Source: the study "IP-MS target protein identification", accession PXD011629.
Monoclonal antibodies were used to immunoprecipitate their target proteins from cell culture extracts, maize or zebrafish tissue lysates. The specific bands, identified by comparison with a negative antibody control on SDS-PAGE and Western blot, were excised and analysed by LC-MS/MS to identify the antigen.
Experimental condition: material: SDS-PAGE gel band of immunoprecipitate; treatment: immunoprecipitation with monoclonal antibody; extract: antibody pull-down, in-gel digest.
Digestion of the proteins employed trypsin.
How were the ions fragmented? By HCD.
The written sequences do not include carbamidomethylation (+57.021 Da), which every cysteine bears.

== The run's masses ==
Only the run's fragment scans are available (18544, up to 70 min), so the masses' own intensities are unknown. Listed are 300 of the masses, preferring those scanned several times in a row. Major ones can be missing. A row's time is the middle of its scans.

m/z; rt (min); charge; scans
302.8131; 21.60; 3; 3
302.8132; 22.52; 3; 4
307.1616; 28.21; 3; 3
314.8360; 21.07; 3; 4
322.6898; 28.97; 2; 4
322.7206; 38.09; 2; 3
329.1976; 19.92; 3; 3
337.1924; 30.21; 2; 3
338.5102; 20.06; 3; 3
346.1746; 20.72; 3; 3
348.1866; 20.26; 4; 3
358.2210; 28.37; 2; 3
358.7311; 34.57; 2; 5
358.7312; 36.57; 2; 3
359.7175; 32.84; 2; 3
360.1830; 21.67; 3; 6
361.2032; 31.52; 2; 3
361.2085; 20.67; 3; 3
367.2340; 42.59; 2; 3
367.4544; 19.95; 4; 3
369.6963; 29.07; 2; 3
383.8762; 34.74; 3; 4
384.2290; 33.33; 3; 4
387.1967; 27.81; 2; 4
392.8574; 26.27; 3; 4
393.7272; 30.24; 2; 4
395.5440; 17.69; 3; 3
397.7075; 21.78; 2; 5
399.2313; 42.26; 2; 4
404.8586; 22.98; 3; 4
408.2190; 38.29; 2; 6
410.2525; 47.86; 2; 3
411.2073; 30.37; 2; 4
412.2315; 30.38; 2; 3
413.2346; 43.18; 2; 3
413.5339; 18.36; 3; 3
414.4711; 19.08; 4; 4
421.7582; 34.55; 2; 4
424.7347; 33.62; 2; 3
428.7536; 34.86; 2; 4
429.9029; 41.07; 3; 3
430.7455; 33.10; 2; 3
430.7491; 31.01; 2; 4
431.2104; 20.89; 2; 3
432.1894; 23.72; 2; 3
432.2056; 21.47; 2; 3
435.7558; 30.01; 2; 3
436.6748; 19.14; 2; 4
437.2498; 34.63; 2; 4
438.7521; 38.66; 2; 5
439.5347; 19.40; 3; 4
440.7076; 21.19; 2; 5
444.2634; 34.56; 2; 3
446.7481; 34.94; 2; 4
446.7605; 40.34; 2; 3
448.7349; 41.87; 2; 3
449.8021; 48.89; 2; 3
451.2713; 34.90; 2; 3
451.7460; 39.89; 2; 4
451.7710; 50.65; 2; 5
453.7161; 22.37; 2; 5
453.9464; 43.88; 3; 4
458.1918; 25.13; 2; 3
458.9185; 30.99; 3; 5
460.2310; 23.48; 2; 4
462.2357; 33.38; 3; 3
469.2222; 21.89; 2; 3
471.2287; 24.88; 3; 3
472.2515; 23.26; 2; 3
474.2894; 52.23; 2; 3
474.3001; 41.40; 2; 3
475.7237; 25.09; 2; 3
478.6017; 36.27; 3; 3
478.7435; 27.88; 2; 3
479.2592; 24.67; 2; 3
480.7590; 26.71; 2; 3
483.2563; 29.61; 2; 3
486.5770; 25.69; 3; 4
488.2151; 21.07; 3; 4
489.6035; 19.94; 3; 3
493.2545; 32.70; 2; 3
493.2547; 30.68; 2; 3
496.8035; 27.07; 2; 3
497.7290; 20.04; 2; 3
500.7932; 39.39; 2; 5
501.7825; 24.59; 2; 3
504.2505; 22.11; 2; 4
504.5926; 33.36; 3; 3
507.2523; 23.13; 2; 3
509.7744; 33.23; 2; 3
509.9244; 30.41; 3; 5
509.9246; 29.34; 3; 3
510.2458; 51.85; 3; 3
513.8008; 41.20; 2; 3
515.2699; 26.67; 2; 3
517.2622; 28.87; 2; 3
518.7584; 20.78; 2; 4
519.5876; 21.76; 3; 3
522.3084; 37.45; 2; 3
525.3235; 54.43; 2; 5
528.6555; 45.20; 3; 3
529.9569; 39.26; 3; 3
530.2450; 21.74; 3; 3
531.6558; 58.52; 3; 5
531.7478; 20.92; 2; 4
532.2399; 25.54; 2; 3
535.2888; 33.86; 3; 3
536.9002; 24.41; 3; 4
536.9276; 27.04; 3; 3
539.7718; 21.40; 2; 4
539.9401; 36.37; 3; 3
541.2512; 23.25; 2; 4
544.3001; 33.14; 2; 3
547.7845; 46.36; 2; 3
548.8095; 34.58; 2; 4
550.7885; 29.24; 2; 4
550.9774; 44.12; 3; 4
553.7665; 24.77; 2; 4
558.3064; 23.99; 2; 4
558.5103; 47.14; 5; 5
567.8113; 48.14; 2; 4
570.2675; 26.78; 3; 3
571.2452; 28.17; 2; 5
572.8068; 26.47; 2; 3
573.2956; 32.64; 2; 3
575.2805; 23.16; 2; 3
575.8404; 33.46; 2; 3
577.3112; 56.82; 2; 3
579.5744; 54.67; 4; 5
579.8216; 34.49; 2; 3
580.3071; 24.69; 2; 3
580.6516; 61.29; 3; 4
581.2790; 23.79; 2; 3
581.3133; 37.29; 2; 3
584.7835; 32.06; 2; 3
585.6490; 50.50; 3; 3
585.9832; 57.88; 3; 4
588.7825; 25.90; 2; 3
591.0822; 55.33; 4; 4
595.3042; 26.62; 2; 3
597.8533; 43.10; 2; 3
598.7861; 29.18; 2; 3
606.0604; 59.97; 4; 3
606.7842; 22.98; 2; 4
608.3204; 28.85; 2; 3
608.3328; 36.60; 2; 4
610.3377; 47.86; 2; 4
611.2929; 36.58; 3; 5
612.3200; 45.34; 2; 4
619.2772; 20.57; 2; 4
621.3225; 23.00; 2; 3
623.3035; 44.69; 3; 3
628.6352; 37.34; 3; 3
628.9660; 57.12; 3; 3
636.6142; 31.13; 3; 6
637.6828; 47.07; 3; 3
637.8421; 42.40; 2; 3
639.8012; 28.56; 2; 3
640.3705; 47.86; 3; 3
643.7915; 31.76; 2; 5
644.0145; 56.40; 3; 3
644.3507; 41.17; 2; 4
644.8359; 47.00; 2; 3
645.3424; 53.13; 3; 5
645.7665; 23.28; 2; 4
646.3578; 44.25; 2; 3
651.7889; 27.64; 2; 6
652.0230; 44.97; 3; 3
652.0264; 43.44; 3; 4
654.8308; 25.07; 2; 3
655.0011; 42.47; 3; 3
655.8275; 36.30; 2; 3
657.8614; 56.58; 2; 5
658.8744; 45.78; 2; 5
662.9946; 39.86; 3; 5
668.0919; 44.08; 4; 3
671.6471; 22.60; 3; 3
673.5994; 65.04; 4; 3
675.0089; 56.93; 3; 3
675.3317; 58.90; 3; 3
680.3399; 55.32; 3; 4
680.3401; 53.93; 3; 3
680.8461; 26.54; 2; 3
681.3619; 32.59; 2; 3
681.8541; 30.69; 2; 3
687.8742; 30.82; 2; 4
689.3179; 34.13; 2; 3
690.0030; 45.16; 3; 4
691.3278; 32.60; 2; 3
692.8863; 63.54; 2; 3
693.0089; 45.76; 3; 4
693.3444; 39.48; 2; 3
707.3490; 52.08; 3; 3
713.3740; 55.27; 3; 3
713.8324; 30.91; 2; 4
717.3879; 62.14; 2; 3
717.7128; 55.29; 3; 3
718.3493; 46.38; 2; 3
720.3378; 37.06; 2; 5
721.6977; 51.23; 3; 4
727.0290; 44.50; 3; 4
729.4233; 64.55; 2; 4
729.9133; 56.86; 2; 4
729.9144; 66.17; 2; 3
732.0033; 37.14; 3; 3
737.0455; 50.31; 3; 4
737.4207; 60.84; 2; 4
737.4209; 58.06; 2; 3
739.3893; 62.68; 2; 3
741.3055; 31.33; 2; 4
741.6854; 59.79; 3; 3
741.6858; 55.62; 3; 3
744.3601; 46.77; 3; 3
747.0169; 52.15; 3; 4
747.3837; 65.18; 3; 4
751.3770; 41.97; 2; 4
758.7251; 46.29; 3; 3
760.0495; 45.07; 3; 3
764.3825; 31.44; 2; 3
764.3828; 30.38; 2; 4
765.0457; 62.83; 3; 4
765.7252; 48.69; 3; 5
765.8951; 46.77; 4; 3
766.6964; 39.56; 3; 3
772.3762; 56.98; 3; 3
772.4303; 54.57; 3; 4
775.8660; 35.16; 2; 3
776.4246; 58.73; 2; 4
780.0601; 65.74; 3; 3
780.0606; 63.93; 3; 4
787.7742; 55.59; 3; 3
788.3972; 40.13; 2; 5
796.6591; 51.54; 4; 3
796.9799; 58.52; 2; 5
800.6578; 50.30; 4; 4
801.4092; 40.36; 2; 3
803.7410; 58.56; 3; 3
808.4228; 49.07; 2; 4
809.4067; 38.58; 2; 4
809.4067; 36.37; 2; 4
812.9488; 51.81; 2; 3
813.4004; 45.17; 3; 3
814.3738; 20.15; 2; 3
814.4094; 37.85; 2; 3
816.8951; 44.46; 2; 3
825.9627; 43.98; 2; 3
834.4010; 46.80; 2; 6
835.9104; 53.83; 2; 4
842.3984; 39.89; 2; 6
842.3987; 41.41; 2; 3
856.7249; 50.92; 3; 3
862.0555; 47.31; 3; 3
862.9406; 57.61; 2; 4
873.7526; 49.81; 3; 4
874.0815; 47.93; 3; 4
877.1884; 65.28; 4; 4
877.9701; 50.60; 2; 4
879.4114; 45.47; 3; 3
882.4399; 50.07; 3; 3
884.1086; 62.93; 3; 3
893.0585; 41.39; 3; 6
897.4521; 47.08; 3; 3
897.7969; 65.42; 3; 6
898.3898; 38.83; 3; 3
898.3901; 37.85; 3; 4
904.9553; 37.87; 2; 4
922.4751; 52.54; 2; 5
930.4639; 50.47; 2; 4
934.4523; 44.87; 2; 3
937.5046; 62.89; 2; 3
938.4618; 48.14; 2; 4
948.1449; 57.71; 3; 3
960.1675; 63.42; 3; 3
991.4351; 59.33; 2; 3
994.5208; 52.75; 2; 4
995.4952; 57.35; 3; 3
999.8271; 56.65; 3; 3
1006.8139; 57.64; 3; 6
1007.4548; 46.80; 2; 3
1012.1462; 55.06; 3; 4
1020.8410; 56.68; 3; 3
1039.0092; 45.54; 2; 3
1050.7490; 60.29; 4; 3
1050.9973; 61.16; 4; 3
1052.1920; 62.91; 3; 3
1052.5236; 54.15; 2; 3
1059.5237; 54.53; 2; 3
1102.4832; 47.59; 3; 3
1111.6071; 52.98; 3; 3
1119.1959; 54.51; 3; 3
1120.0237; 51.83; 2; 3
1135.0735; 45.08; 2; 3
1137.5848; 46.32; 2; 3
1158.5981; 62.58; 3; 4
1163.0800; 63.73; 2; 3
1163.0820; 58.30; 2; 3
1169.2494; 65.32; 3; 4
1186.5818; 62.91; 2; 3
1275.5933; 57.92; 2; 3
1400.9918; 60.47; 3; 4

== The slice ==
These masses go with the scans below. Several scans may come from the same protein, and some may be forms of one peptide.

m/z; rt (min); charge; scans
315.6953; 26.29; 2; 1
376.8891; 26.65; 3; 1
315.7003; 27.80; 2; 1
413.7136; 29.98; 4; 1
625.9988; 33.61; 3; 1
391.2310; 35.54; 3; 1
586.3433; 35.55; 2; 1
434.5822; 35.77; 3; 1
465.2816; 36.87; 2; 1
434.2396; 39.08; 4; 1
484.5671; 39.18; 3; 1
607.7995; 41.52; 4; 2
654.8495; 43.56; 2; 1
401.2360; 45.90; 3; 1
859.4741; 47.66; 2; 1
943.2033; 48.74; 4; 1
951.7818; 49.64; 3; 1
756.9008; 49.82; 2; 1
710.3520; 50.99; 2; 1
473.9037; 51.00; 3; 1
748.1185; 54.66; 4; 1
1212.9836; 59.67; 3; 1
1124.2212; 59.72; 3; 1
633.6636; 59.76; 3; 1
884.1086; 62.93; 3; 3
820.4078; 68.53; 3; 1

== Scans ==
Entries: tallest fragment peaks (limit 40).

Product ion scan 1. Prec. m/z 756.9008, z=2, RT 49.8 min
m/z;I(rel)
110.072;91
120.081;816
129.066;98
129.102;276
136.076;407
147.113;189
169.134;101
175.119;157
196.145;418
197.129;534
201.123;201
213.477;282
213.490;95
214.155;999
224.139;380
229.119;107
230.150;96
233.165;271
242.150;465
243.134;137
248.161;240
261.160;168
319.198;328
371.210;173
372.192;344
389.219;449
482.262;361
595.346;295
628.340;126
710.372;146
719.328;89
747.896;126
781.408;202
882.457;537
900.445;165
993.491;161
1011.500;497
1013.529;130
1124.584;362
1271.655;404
Annotation:
120.08 F immonium
129.10 y(1)-H2O
136.08 Y immonium
147.11 y(1)
201.12 int DL-CO
214.16 a(2)
224.14 b(2)-H2O
229.12 int DL
230.15 y(2)-H2O
233.17 int LF-CO
242.15 b(2)
243.13 int LE
248.16 y(2)
261.16 int LF
319.20 y(3)
371.21 b(3)-H2O
372.19 b(3)-NH3
389.22 b(3)
482.26 y(4)
595.35 y(5)
710.37 y(6)
747.90 parent-H2O++
781.41 y(7)
882.46 y(8)
900.45 b(8)-H2O
993.49 y(9)-H2O
1011.50 y(9)
1013.53 b(9)-H2O
1124.58 y(10)
1271.66 y(11)
Interpretation: QLFLETADLYATK - 99%
Source protein: Golgi pH regulator A (GPR89A, B7ZAQ6, Homo sapiens)

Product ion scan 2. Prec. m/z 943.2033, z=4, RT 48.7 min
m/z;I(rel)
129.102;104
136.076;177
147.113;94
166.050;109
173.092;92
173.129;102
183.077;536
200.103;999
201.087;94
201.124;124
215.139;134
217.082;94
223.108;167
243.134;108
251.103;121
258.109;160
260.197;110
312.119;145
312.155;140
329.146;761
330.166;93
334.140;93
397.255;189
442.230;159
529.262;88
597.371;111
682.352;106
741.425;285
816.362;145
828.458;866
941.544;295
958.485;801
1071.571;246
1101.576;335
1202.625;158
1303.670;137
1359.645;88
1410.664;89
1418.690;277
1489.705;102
Annotation: no assignments
Interpretation: no confident match

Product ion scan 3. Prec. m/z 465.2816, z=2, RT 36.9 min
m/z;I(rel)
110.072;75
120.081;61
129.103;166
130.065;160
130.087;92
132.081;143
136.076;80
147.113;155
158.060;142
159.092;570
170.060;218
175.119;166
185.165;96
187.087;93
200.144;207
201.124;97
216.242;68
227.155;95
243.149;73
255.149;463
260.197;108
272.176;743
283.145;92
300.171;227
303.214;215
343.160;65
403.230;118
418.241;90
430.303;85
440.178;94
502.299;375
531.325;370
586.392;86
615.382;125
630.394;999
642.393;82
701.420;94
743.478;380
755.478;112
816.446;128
Annotation:
129.10 y(1)-H2O
130.09 y(1)-NH3
147.11 y(1)
159.09 W immonium
272.18 a(2)
300.17 b(2)
303.21 y(2)
418.24 y(3)
531.33 y(4)
630.39 y(5)
743.48 y(6)
Interpretation: WLVIDRK - 99%
Source protein: Acyl-CoA 6-desaturase (FADS2, O95864, Homo sapiens) (or a close relative)

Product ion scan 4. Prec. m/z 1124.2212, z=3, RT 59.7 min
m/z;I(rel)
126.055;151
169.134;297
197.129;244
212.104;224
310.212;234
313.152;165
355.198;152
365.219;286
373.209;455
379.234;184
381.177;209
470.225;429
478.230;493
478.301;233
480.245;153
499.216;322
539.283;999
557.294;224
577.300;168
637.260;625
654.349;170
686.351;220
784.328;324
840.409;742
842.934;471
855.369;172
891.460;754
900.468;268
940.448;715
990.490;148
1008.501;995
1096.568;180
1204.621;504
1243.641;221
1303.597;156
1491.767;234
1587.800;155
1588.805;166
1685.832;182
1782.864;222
Annotation:
169.13 int PV-CO
197.13 int PV
212.10 int PN
310.21 int PVL
313.15 int PNT
355.20 y(3)-H2O
365.22 int PAPV
373.21 y(3)
381.18 int PPAD
470.23 int PADVS
478.23 int PPPAD
478.30 int PAPVL
480.25 int PPADV
499.22 int PNTGE
539.28 y(5)-H3PO4
577.30 int PPPADV
637.26 y(5)
654.35 b(6)
686.35 y(6)-H3PO4
784.33 y(6)
840.41 b(8)
842.93 y(16)-H3PO4++
855.37 y(7)
891.46 y(17)-H3PO4++
940.45 y(17)++
990.49 b(10)-H2O
1008.50 b(10)
1204.62 b(12)
1303.60 y(11)
1491.77 b(15)
1587.80 y(15)-H3PO4
1588.81 y(15)-H3PO4 iso1
1685.83 parent++
Interpretation: ILDPNTGEPAPVLSSPPPADVSTFLAFPS[Phospho]PEK - 90%
Source protein: Ran GTPase-activating protein 1 (RANGAP1, P46060, Homo sapiens)

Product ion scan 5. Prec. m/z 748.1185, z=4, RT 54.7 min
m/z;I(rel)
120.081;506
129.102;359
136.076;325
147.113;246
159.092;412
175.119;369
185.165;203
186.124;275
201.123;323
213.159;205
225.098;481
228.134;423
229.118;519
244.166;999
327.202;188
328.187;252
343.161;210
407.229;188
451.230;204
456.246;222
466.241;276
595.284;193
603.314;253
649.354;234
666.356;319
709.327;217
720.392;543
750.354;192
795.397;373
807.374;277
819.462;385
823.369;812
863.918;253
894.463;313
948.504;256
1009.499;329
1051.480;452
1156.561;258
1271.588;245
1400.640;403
Annotation:
120.08 F immonium
175.12 y(1)
185.17 int LV-CO
201.12 int ID-CO
213.16 int LV
225.10 b(2)
228.13 int NI
229.12 int ID
327.20 int VLN
328.19 int DLV
451.23 y(3)
466.24 b(5)
595.28 b(6)
666.36 y(5)
709.33 b(7)
750.35 y(12)++
795.40 y(6)
807.37 y(13)++
823.37 b(8)
863.92 y(14)++
894.46 y(7)
1009.50 y(8)
1051.48 b(10)
1156.56 y(9)
1271.59 y(10)
1400.64 y(11)
Interpretation: SHLGAENNIDLVLNVEDFDVESKFER - 99%
Source protein: Lipid scramblase CLPTM1L (CLPTM1L, Q96KA5, Homo sapiens)
Probable co-eluting peptide: LGDGLFLQCCEEVAELYPK, charge 3, m/z 747.69; its peaks: y(1) 147.11, y(2) 244.17, b(4) 343.16, y(3) 407.23, b(5) 456.25, b(6) 603.31, y(5) 649.35, y(6) 720.39, y(7) 819.46, y(8) 948.50

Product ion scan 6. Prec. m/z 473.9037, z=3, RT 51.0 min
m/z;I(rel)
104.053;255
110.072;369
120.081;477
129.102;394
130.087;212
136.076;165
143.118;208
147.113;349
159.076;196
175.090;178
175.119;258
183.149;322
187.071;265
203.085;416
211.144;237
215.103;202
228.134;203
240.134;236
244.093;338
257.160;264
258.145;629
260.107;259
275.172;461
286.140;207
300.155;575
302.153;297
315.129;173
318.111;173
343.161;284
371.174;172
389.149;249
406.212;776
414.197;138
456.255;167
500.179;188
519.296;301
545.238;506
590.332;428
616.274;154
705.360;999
Annotation:
104.05 M immonium
129.10 y(1)-H2O
130.09 y(1)-NH3
147.11 y(1)
159.08 int DA-CO
175.09 a(2)
187.07 int DA
203.09 b(2)
215.10 int VD
228.13 int VQ
244.09 int QD
257.16 y(2)-H2O
258.15 y(2)-NH3
260.11 int MQ
275.17 y(2)
286.14 int DAV
300.16 int DAL
302.15 b(3)
315.13 int QDA
343.16 int VQD
406.21 y(3)
414.20 int AVQD
519.30 y(4)
545.24 b(5)
590.33 y(5)
616.27 b(6)
705.36 y(6)
Interpretation: MAVQDAVDALMQK - 99%
Source protein: Ran GTPase-activating protein 1 (RANGAP1, P46060, Homo sapiens)

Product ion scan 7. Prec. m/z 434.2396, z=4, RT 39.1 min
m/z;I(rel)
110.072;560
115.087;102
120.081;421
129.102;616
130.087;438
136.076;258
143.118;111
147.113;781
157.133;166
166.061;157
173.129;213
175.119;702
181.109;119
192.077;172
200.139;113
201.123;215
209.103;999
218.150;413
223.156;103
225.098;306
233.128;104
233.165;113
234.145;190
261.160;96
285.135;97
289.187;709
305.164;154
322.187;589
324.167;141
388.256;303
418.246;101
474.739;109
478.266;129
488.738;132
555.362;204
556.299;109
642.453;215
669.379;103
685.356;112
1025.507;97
Annotation:
110.07 H immonium
129.10 y(1)-H2O
130.09 y(1)-NH3
147.11 y(1)
181.11 a(2)
200.14 y(2)-H2O
201.12 y(2)-NH3
209.10 b(2)
218.15 y(2)
289.19 y(3)
322.19 b(3)
388.26 y(4)
488.74 b(9)++
Interpretation: AHLLADM[Oxidation]AHISGLVAAK - 90%
Source protein: Serine hydroxymethyltransferase, mitochondrial (SHMT2, P34897, Homo sapiens)

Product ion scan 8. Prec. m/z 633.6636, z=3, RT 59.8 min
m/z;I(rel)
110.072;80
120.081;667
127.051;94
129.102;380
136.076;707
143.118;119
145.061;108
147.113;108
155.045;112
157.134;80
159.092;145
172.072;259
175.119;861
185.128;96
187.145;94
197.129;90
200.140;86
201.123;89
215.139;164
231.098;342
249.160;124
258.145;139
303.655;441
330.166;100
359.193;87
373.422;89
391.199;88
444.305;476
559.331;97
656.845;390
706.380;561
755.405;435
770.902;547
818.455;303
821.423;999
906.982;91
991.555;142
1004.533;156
Annotation:
127.05 b(2)-H2O
136.08 Y immonium
145.06 b(2)
159.09 W immonium
175.12 y(1)
187.15 int LT-CO
197.13 int LT-H2O
215.14 int LT
231.10 int TE
258.15 b(3)
330.17 int TEV
359.19 b(4)
391.20 int VYQ
444.31 y(3)
559.33 y(4)
656.85 y(9)++
706.38 y(10)++
770.90 y(11)++
818.46 y(6)-NH3
821.42 y(12)++
1004.53 y(7)-NH3
Interpretation: SGLTEVYQWYLDLRR - 99%
Source protein: Asparaginyl-tRNA synthetase (NARS2, Q96I59, Homo sapiens)

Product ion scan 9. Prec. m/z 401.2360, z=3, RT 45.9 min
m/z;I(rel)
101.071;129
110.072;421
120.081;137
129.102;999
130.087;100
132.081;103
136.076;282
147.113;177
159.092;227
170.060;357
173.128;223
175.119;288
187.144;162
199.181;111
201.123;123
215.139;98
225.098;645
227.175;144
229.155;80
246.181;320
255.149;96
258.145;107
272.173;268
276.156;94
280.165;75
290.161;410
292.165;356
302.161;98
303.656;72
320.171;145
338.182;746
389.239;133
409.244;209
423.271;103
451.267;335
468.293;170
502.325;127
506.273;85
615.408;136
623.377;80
Annotation:
101.07 Q immonium
110.07 H immonium
136.08 Y immonium
173.13 int SL-CO
187.14 int TL-CO
199.18 int LL-CO
201.12 int SL
215.14 int TL
225.10 b(2)
227.18 int LL
229.16 y(2)-NH3
246.18 y(2)
292.17 int YK
320.17 b(3)-H2O
338.18 b(3)
409.24 y(3)
423.27 a(4)
451.27 b(4)
623.38 y(5)
Interpretation: HSLLQTLYKV - 99%
Source protein: Ran GTPase-activating protein 1 (RANGAP1, P46060, Homo sapiens)

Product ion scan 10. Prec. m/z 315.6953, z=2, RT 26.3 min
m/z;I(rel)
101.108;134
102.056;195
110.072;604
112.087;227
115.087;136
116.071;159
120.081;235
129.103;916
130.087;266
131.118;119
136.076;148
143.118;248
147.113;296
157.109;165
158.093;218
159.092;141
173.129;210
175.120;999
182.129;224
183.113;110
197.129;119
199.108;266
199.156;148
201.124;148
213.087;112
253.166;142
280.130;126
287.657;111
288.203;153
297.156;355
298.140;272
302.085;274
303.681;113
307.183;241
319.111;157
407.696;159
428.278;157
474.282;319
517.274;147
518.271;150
Annotation: no assignments
Interpretation: no peptide assigned

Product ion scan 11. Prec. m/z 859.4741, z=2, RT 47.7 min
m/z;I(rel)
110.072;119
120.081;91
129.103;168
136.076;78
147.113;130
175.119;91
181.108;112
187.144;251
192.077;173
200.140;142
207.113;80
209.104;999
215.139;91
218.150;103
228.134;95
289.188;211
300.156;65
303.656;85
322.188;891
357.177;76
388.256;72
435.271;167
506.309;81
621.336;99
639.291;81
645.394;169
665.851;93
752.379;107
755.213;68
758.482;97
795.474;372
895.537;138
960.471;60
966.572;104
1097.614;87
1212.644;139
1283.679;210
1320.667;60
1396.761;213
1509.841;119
Against scan 7, the neutral mass is about 16.00 Da lighter. The peaks in common include that scan's b(2), b(3), y(1), y(2), y(3) and y(4).
Annotation:
110.07 H immonium
129.10 y(1)-H2O
147.11 y(1)
181.11 a(2)
200.14 y(2)-H2O
209.10 b(2)
218.15 y(2)
289.19 y(3)
300.16 int LAD
322.19 b(3)
388.26 y(4)
435.27 b(4)
506.31 b(5)
621.34 b(6)
645.39 y(7)
665.85 b(13)++
752.38 b(7)
758.48 y(8)
895.54 y(9)
960.47 b(9)
966.57 y(10)
1097.61 y(11)
1212.64 y(12)
1283.68 y(13)
1396.76 y(14)
1509.84 y(15)
Interpretation: AHLLADMAHISGLVAAK - 99%
Source protein: Serine hydroxymethyltransferase, mitochondrial (SHMT2, P34897, Homo sapiens)

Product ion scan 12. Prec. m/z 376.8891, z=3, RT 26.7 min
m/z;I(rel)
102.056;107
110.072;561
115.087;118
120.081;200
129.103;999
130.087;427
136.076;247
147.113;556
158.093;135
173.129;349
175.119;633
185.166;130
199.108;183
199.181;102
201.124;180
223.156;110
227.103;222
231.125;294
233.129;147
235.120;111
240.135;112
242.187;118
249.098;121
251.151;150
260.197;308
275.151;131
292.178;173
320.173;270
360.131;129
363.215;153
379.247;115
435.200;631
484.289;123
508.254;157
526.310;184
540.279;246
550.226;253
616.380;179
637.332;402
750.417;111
Annotation:
110.07 H immonium
136.08 Y immonium
158.09 y(1)-NH3
175.12 y(1)
242.19 b(2)
379.25 b(3)
540.28 y(4)
637.33 y(5)
750.42 y(6)
Interpretation: IKHLPYTTR - 99%
Source protein: Transmembrane protein 177 (TMEM177, Q53S58, Homo sapiens)

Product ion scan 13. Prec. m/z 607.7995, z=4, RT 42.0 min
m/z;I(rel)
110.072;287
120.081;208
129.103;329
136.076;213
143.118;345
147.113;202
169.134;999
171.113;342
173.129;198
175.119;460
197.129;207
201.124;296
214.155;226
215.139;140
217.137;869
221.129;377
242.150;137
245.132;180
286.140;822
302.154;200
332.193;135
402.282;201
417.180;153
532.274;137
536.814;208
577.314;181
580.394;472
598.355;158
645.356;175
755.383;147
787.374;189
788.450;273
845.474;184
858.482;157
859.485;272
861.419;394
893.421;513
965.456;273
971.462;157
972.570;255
Annotation:
110.07 H immonium
136.08 Y immonium
175.12 y(1)
217.14 a(2)
245.13 b(2)
286.14 int GLD
302.15 b(3)
402.28 y(3)
417.18 int MGLD
755.38 y(14)-CH4SO++
787.37 y(14)++
861.42 y(16)-CH4SO++
893.42 y(16)++
971.46 y(8)
Interpretation: IMGLDLPDGGHLTHGYM[Oxidation]SDVKR - 90%
Source protein: Serine hydroxymethyltransferase, mitochondrial (SHMT2, P34897, Homo sapiens)

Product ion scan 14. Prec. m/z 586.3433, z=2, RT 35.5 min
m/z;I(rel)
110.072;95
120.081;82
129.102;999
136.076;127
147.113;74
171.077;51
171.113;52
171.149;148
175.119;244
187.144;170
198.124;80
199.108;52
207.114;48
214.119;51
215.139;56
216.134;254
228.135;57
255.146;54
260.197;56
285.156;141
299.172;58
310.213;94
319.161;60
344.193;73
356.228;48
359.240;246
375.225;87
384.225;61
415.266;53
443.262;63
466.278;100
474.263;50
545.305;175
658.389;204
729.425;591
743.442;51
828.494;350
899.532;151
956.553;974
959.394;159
Annotation:
171.11 int AV
175.12 y(1)
198.12 b(2)-H2O
199.11 b(2)-NH3
216.13 b(2)
228.14 int GAV
255.15 b(3)-H2O
299.17 int GAVA
344.19 b(4)
356.23 int KGAV
359.24 y(3)
415.27 a(5)
443.26 b(5)
474.26 y(4)
545.31 y(5)
658.39 y(6)
729.43 y(7)
828.49 y(8)
899.53 y(9)
956.55 y(10)
Interpretation: SKGAVAIADAIR - 99%
Source protein: Ran GTPase-activating protein 1 (RANGAP1, P46060, Homo sapiens)

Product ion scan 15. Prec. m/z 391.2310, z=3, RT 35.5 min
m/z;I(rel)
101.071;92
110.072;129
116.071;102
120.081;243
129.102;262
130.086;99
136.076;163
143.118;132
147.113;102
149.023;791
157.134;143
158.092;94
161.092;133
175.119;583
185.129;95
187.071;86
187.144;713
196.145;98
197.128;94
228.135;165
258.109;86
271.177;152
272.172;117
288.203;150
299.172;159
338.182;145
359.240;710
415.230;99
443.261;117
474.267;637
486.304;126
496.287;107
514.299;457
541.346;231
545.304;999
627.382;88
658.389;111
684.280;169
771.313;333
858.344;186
The same neutral mass as scan 14, at another charge and at about the same time. Recurring here: that scan's b(5), y(1), y(3), y(4), y(5) and y(6).
Annotation:
157.13 int AI-CO
158.09 y(1)-NH3
175.12 y(1)
185.13 int AI
187.07 int AD
228.14 int GAV
258.11 int ADA
271.18 y(2)-NH3
288.20 y(2)
299.17 int GAVA
359.24 y(3)
443.26 b(5)
474.27 y(4)
486.30 a(6)
496.29 b(6)-H2O
514.30 b(6)
545.30 y(5)
627.38 b(7)
658.39 y(6)
Interpretation: SKGAVAIADAIR - 98%
Source protein: Ran GTPase-activating protein 1 (RANGAP1, P46060, Homo sapiens)

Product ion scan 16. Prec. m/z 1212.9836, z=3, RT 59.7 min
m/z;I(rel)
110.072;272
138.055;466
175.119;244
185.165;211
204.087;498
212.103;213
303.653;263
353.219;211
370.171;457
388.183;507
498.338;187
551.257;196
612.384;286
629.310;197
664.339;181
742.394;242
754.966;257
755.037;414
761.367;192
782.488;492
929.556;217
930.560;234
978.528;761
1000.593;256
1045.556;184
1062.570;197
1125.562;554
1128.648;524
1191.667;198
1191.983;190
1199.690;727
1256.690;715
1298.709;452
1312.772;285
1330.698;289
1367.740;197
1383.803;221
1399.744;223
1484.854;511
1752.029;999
Annotation:
110.07 H immonium
175.12 y(1)
185.17 a(2)
212.10 int NP
353.22 b(4)-H2O
498.34 y(4)
612.38 y(5)
742.39 b(7)
761.37 b(14)++
782.49 y(7)
929.56 y(8)
930.56 y(8) iso1
978.53 b(9)
1000.59 y(9)
1125.56 b(10)
1128.65 y(10)
1199.69 y(11)
1256.69 y(24)++
1312.77 y(12)
1383.80 y(13)
1484.85 y(14)
1752.03 y(17)
Interpretation: VIGTLEEVHM[Oxidation]PQNGINHPGITALAQAFAVNPLLR - 90%
Source protein: Ran GTPase-activating protein 1 (RANGAP1, P46060, Homo sapiens)

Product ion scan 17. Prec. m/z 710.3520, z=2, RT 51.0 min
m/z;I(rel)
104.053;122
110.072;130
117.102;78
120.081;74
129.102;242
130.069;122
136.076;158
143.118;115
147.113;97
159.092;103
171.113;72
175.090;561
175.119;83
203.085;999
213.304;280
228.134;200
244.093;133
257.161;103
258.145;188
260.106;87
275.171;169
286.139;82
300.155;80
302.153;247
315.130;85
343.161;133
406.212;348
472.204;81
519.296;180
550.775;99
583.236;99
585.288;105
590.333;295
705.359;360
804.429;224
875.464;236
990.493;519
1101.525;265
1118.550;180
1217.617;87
The same neutral mass as scan 6, in a different charge state and at about the same time. The peaks in common include that scan's b(2), b(3), y(1), y(2), y(3), y(4), y(5) and y(6).
Annotation:
104.05 M immonium
129.10 y(1)-H2O
143.12 int AV-CO
147.11 y(1)
171.11 int AV
175.09 a(2)
203.09 b(2)
228.13 int VQ
244.09 int QD
257.16 y(2)-H2O
258.15 y(2)-NH3
260.11 int MQ
275.17 y(2)
286.14 int DAV
300.16 int DAL
302.15 b(3)
315.13 int QDA
343.16 int VQD
406.21 y(3)
519.30 y(4)
550.78 y(10)-H2O++
590.33 y(5)
705.36 y(6)
804.43 y(7)
875.46 y(8)
990.49 y(9)
1101.53 y(10)-NH3
1118.55 y(10)
1217.62 y(11)
Interpretation: MAVQDAVDALMQK - 99%
Source protein: Ran GTPase-activating protein 1 (RANGAP1, P46060, Homo sapiens)

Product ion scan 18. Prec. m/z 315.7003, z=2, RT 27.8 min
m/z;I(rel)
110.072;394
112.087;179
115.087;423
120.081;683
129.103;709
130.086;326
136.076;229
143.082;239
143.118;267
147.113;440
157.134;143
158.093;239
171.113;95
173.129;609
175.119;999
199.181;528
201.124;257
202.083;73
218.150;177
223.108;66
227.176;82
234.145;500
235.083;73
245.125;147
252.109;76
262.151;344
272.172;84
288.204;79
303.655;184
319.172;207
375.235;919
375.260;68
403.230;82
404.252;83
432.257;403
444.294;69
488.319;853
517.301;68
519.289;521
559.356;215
Annotation: no assignments
Interpretation: unknown

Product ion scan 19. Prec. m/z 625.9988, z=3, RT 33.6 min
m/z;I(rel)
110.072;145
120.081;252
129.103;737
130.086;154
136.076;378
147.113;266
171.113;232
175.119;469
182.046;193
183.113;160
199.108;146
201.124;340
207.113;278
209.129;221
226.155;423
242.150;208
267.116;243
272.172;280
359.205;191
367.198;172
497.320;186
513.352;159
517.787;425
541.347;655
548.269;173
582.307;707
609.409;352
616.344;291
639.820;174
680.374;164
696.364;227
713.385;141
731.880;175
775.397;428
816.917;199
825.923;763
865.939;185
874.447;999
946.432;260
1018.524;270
Annotation:
110.07 H immonium
175.12 y(1)
199.11 b(4)-NH3++
209.13 b(2)-NH3
226.16 b(2)
272.17 y(2)
517.79 y(8)++
582.31 y(9)++
639.82 y(10)++
696.36 y(11)++
713.39 b(7)
731.88 y(12)++
775.40 y(13)++
816.92 y(14)-H2O++
825.92 y(14)++
865.94 y(15)-NH3++
874.45 y(15)++
Interpretation: KPTSALDEPVSHWRPR - 99%
Source protein: Lipid scramblase CLPTM1L (CLPTM1L, Q96KA5, Homo sapiens)

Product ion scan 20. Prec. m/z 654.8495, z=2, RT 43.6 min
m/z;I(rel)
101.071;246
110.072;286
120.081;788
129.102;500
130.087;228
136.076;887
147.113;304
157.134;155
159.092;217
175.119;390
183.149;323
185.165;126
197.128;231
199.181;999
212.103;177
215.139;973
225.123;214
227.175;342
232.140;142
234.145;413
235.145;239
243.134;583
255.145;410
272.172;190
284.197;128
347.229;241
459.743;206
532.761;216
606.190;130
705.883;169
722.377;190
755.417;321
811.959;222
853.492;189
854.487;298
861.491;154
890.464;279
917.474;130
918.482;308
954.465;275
Annotation:
101.07 Q immonium
129.10 y(1)-H2O
130.09 y(1)-NH3
147.11 y(1)
199.18 a(2)
227.18 b(2)
234.15 y(2)
347.23 y(3)
532.76 y(9)-H2O++
722.38 y(6)
890.46 y(8)-CH4SO
954.47 y(8)
Interpretation: LLQTMDM[Oxidation]IISK - 90%; LLQTM[Oxidation]DMIISK - 5%
Source protein: Golgi pH regulator A (GPR89A, B7ZAQ6, Homo sapiens)

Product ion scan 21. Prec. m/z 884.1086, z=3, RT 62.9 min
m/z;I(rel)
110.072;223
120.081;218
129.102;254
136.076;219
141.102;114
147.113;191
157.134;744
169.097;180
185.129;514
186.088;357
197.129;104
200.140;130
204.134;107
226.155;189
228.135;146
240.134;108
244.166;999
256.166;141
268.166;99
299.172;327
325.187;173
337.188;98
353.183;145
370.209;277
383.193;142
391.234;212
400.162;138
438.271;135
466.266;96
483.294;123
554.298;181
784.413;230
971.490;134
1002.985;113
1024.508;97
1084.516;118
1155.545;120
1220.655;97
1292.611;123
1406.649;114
Annotation:
110.07 H immonium
120.08 F immonium
129.10 y(1)-H2O
136.08 Y immonium
147.11 y(1)
157.13 a(2)
185.13 b(2)
186.09 int AN
200.14 int NL-CO
226.16 y(2)-H2O
228.14 int NL
244.17 y(2)
256.17 b(3)
268.17 int GPL
299.17 int IAN
353.18 b(4)-NH3
370.21 b(4)
391.23 y(3)
466.27 b(5)-NH3
483.29 b(5)
554.30 y(4)
1002.99 y(17)++
1024.51 y(8)
1084.52 y(18)++
1155.55 y(9)
1292.61 y(10)
1406.65 y(11)
Interpretation: AIANLYGPLM[Oxidation]ALNHMVQQDYFPK - 99%
Source protein: Ran GTPase-activating protein 1 (RANGAP1, P46060, Homo sapiens)

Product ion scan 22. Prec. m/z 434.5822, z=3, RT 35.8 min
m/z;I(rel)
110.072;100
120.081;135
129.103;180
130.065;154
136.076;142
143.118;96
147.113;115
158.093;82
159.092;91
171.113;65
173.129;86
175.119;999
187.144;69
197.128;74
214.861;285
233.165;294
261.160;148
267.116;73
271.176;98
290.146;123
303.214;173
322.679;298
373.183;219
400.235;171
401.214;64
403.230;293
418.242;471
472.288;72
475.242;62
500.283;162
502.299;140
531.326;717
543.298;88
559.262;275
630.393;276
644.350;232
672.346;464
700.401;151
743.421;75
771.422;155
Relative to scan 3, this peptide measures about 372.18 Da heavier. Recurring here: that scan's y(1), y(2), y(3), y(4) and y(5). Moved by the same mass: that scan's b(2) to 672.35 (b(5) here).
Annotation:
129.10 y(1)-H2O
147.11 y(1)
159.09 W immonium
303.21 y(2)
373.18 b(3)
400.24 y(3)-H2O
401.21 y(3)-NH3
418.24 y(3)
531.33 y(4)
559.26 b(4)
630.39 y(5)
644.35 a(5)
672.35 b(5)
743.42 a(6)
771.42 b(6)
Interpretation: TDRWLVIDRK - 99%
Source protein: Acyl-CoA 6-desaturase (FADS2, O95864, Homo sapiens)

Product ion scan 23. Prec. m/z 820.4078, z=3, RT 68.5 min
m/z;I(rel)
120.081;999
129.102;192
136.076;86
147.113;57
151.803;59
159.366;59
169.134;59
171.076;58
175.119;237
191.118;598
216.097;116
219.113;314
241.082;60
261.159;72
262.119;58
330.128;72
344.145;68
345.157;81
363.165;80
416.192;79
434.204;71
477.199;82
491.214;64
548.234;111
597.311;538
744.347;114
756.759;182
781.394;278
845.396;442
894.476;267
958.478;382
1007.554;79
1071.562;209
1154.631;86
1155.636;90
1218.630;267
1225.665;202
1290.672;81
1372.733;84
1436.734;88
Annotation:
120.08 F immonium
175.12 y(1)
191.12 a(2)
216.10 int NT
219.11 b(2)
261.16 int FI
262.12 int FN
330.13 int DDV
344.15 int IDD
345.16 int FNT-H2O
363.17 int FNT
416.19 b(4)-H2O
434.20 b(4)
477.20 int DDVF
491.21 int FIDD
597.31 y(5)
744.35 y(6)
781.39 y(7)-CH4SO
845.40 y(7)
894.48 y(8)-CH4SO
958.48 y(8)
1071.56 y(9)
1154.63 y(10)-CH4SO
1155.64 y(10)-CH4SO iso1
1218.63 y(10)
1225.67 y(11)-CH4SO
1372.73 y(12)-CH4SO
1436.73 y(12)
Interpretation: AFNTFIDDVFAFIITM[Oxidation]PTSHR - 99%
Source protein: Lipid scramblase CLPTM1L (CLPTM1L, Q96KA5, Homo sapiens)

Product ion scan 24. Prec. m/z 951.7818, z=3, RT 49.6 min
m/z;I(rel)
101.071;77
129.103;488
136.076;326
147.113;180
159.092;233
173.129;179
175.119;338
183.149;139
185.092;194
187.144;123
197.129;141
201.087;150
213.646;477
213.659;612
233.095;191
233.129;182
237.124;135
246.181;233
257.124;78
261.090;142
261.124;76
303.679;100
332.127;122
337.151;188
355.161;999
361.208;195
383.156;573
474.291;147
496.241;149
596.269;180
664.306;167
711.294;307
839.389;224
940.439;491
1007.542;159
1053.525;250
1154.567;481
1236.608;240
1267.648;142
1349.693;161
Annotation:
101.07 Q immonium
129.10 y(1)-H2O
136.08 Y immonium
147.11 y(1)
233.10 a(2)
246.18 y(2)
261.09 b(2)
332.13 b(3)
361.21 y(3)
474.29 y(4)
1007.54 y(8)
1236.61 y(10)
1349.69 y(11)
Interpretation: EMAEIRDQM[Oxidation]QQQLNDYEQLLDVK - 90%
Source protein: Lamin-B1 (LMNB1, P20700, Homo sapiens)

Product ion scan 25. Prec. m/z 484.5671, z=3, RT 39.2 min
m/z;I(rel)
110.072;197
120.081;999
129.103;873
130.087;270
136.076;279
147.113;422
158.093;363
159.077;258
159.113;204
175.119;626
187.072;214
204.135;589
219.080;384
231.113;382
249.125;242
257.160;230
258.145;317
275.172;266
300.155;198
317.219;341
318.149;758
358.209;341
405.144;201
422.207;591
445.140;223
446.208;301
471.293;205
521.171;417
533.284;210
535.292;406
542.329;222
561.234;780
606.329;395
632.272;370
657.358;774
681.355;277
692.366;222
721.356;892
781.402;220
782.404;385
Annotation:
129.10 y(1)-H2O
130.09 y(1)-NH3
147.11 y(1)
219.08 b(2)
257.16 y(2)-H2O
258.15 y(2)-NH3
275.17 y(2)
300.16 int DAL
318.15 b(3)
358.21 y(3)-CH4SO
422.21 y(3)
446.21 b(4)
471.29 y(4)-CH4SO
535.29 y(4)
542.33 y(5)-CH4SO
561.23 b(5)
606.33 y(5)
632.27 b(6)
657.36 y(6)-CH4SO
721.36 y(6)
Interpretation: M[Oxidation]AVQDAVDALM[Oxidation]QK - 99%
Source protein: Ran GTPase-activating protein 1 (RANGAP1, P46060, Homo sapiens)

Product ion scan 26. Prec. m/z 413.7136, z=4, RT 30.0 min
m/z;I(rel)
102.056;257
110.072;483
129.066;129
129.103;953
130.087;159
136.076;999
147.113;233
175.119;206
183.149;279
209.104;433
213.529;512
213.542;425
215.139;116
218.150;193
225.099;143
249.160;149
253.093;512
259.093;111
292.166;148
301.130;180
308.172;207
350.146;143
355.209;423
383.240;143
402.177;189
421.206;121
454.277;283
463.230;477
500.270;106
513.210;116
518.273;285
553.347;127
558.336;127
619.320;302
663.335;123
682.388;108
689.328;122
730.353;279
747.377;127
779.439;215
Annotation:
102.06 E immonium
110.07 H immonium
129.10 y(1)-H2O
130.09 y(1)-NH3
136.08 Y immonium
147.11 y(1)
218.15 y(2)
249.16 a(2)
355.21 y(3)
402.18 int TYH
421.21 int YKE
500.27 int KEEL
518.27 y(4)
619.32 y(5)
663.34 b(5)
730.35 y(6)-NH3
747.38 y(6)
Interpretation: LYKEELEQTYHAK - 99%
Source protein: Lamin-B1 (LMNB1, P20700, Homo sapiens)
Probable co-eluting peptide: DHPLPEVAHVK, charge 3, m/z 414.56; its peaks: b(2) 253.09, b(3) 350.15, y(3) 383.24, y(4) 454.28, b(4) 463.23, y(5) 553.35, y(6) 682.39, b(6) 689.33, y(7) 779.44

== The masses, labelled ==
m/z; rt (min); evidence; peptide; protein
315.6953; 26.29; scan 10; unknown; -
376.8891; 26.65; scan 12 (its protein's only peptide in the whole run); IKHLPYTTR; TMEM177 (rests on one peptide)
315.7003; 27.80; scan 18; unknown; -
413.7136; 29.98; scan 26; LYKEELEQTYHAK; LMNB1
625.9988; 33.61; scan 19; KPTSALDEPVSHWRPR; CLPTM1L
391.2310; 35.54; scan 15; SKGAVAIADAIR; RANGAP1
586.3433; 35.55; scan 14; SKGAVAIADAIR; RANGAP1
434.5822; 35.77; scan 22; TDRWLVIDRK; FADS2
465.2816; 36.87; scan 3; WLVIDRK; FADS2 (or a close relative)
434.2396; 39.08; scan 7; AHLLADM[Oxidation]AHISGLVAAK; SHMT2
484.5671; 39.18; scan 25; M[Oxidation]AVQDAVDALM[Oxidation]QK; RANGAP1
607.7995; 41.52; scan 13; IMGLDLPDGGHLTHGYM[Oxidation]SDVKR; SHMT2
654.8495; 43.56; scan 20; LLQTMDM[Oxidation]IISK (site uncertain); GPR89A
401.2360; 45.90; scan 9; HSLLQTLYKV; RANGAP1
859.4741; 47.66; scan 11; AHLLADMAHISGLVAAK; SHMT2
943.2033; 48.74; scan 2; unknown; -
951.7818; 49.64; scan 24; EMAEIRDQM[Oxidation]QQQLNDYEQLLDVK; LMNB1
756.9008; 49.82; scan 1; QLFLETADLYATK; GPR89A
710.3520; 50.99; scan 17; MAVQDAVDALMQK; RANGAP1
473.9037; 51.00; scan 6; MAVQDAVDALMQK; RANGAP1
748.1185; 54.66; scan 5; SHLGAENNIDLVLNVEDFDVESKFER; CLPTM1L
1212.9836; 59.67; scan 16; VIGTLEEVHM[Oxidation]PQNGINHPGITALAQAFAVNPLLR; RANGAP1
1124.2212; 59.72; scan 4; ILDPNTGEPAPVLSSPPPADVSTFLAFPS[Phospho]PEK; RANGAP1
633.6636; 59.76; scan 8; SGLTEVYQWYLDLRR; NARS2
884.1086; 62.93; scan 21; AIANLYGPLM[Oxidation]ALNHMVQQDYFPK; RANGAP1
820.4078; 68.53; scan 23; AFNTFIDDVFAFIITM[Oxidation]PTSHR; CLPTM1L

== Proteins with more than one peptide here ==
- Scans 1 and 20: 2 peptides of Golgi pH regulator A (GPR89A, B7ZAQ6, Homo sapiens). These scans cover residues 193-203 and 260-272 of its 455 residues.
- Scans 3 and 22: 2 peptides of Acyl-CoA 6-desaturase (FADS2, O95864, Homo sapiens). These scans cover residues 33-42 of its 444 residues. 1 of the peptides could also come from a close relative.
- Scans 4, 6, 9, 14, 15, 16, 17, 21 and 25: 6 peptides of Ran GTPase-activating protein 1 (RANGAP1, P46060, Homo sapiens). These scans cover residues 206-239, 278-289, 414-445, 488-500, 531-553 and 578-587 of its 587 residues.
- Scans 5, 19 and 23: 3 peptides of Lipid scramblase CLPTM1L (CLPTM1L, Q96KA5, Homo sapiens). These scans cover residues 63-88, 158-173 and 473-493 of its 538 residues.
- Scans 7, 11 and 13: 2 peptides of Serine hydroxymethyltransferase, mitochondrial (SHMT2, P34897, Homo sapiens). These scans cover residues 161-182 and 246-262 of its 504 residues.
- Scans 24 and 26: 2 peptides of Lamin-B1 (LMNB1, P20700, Homo sapiens). These scans cover residues 259-271 and 345-367 of its 586 residues.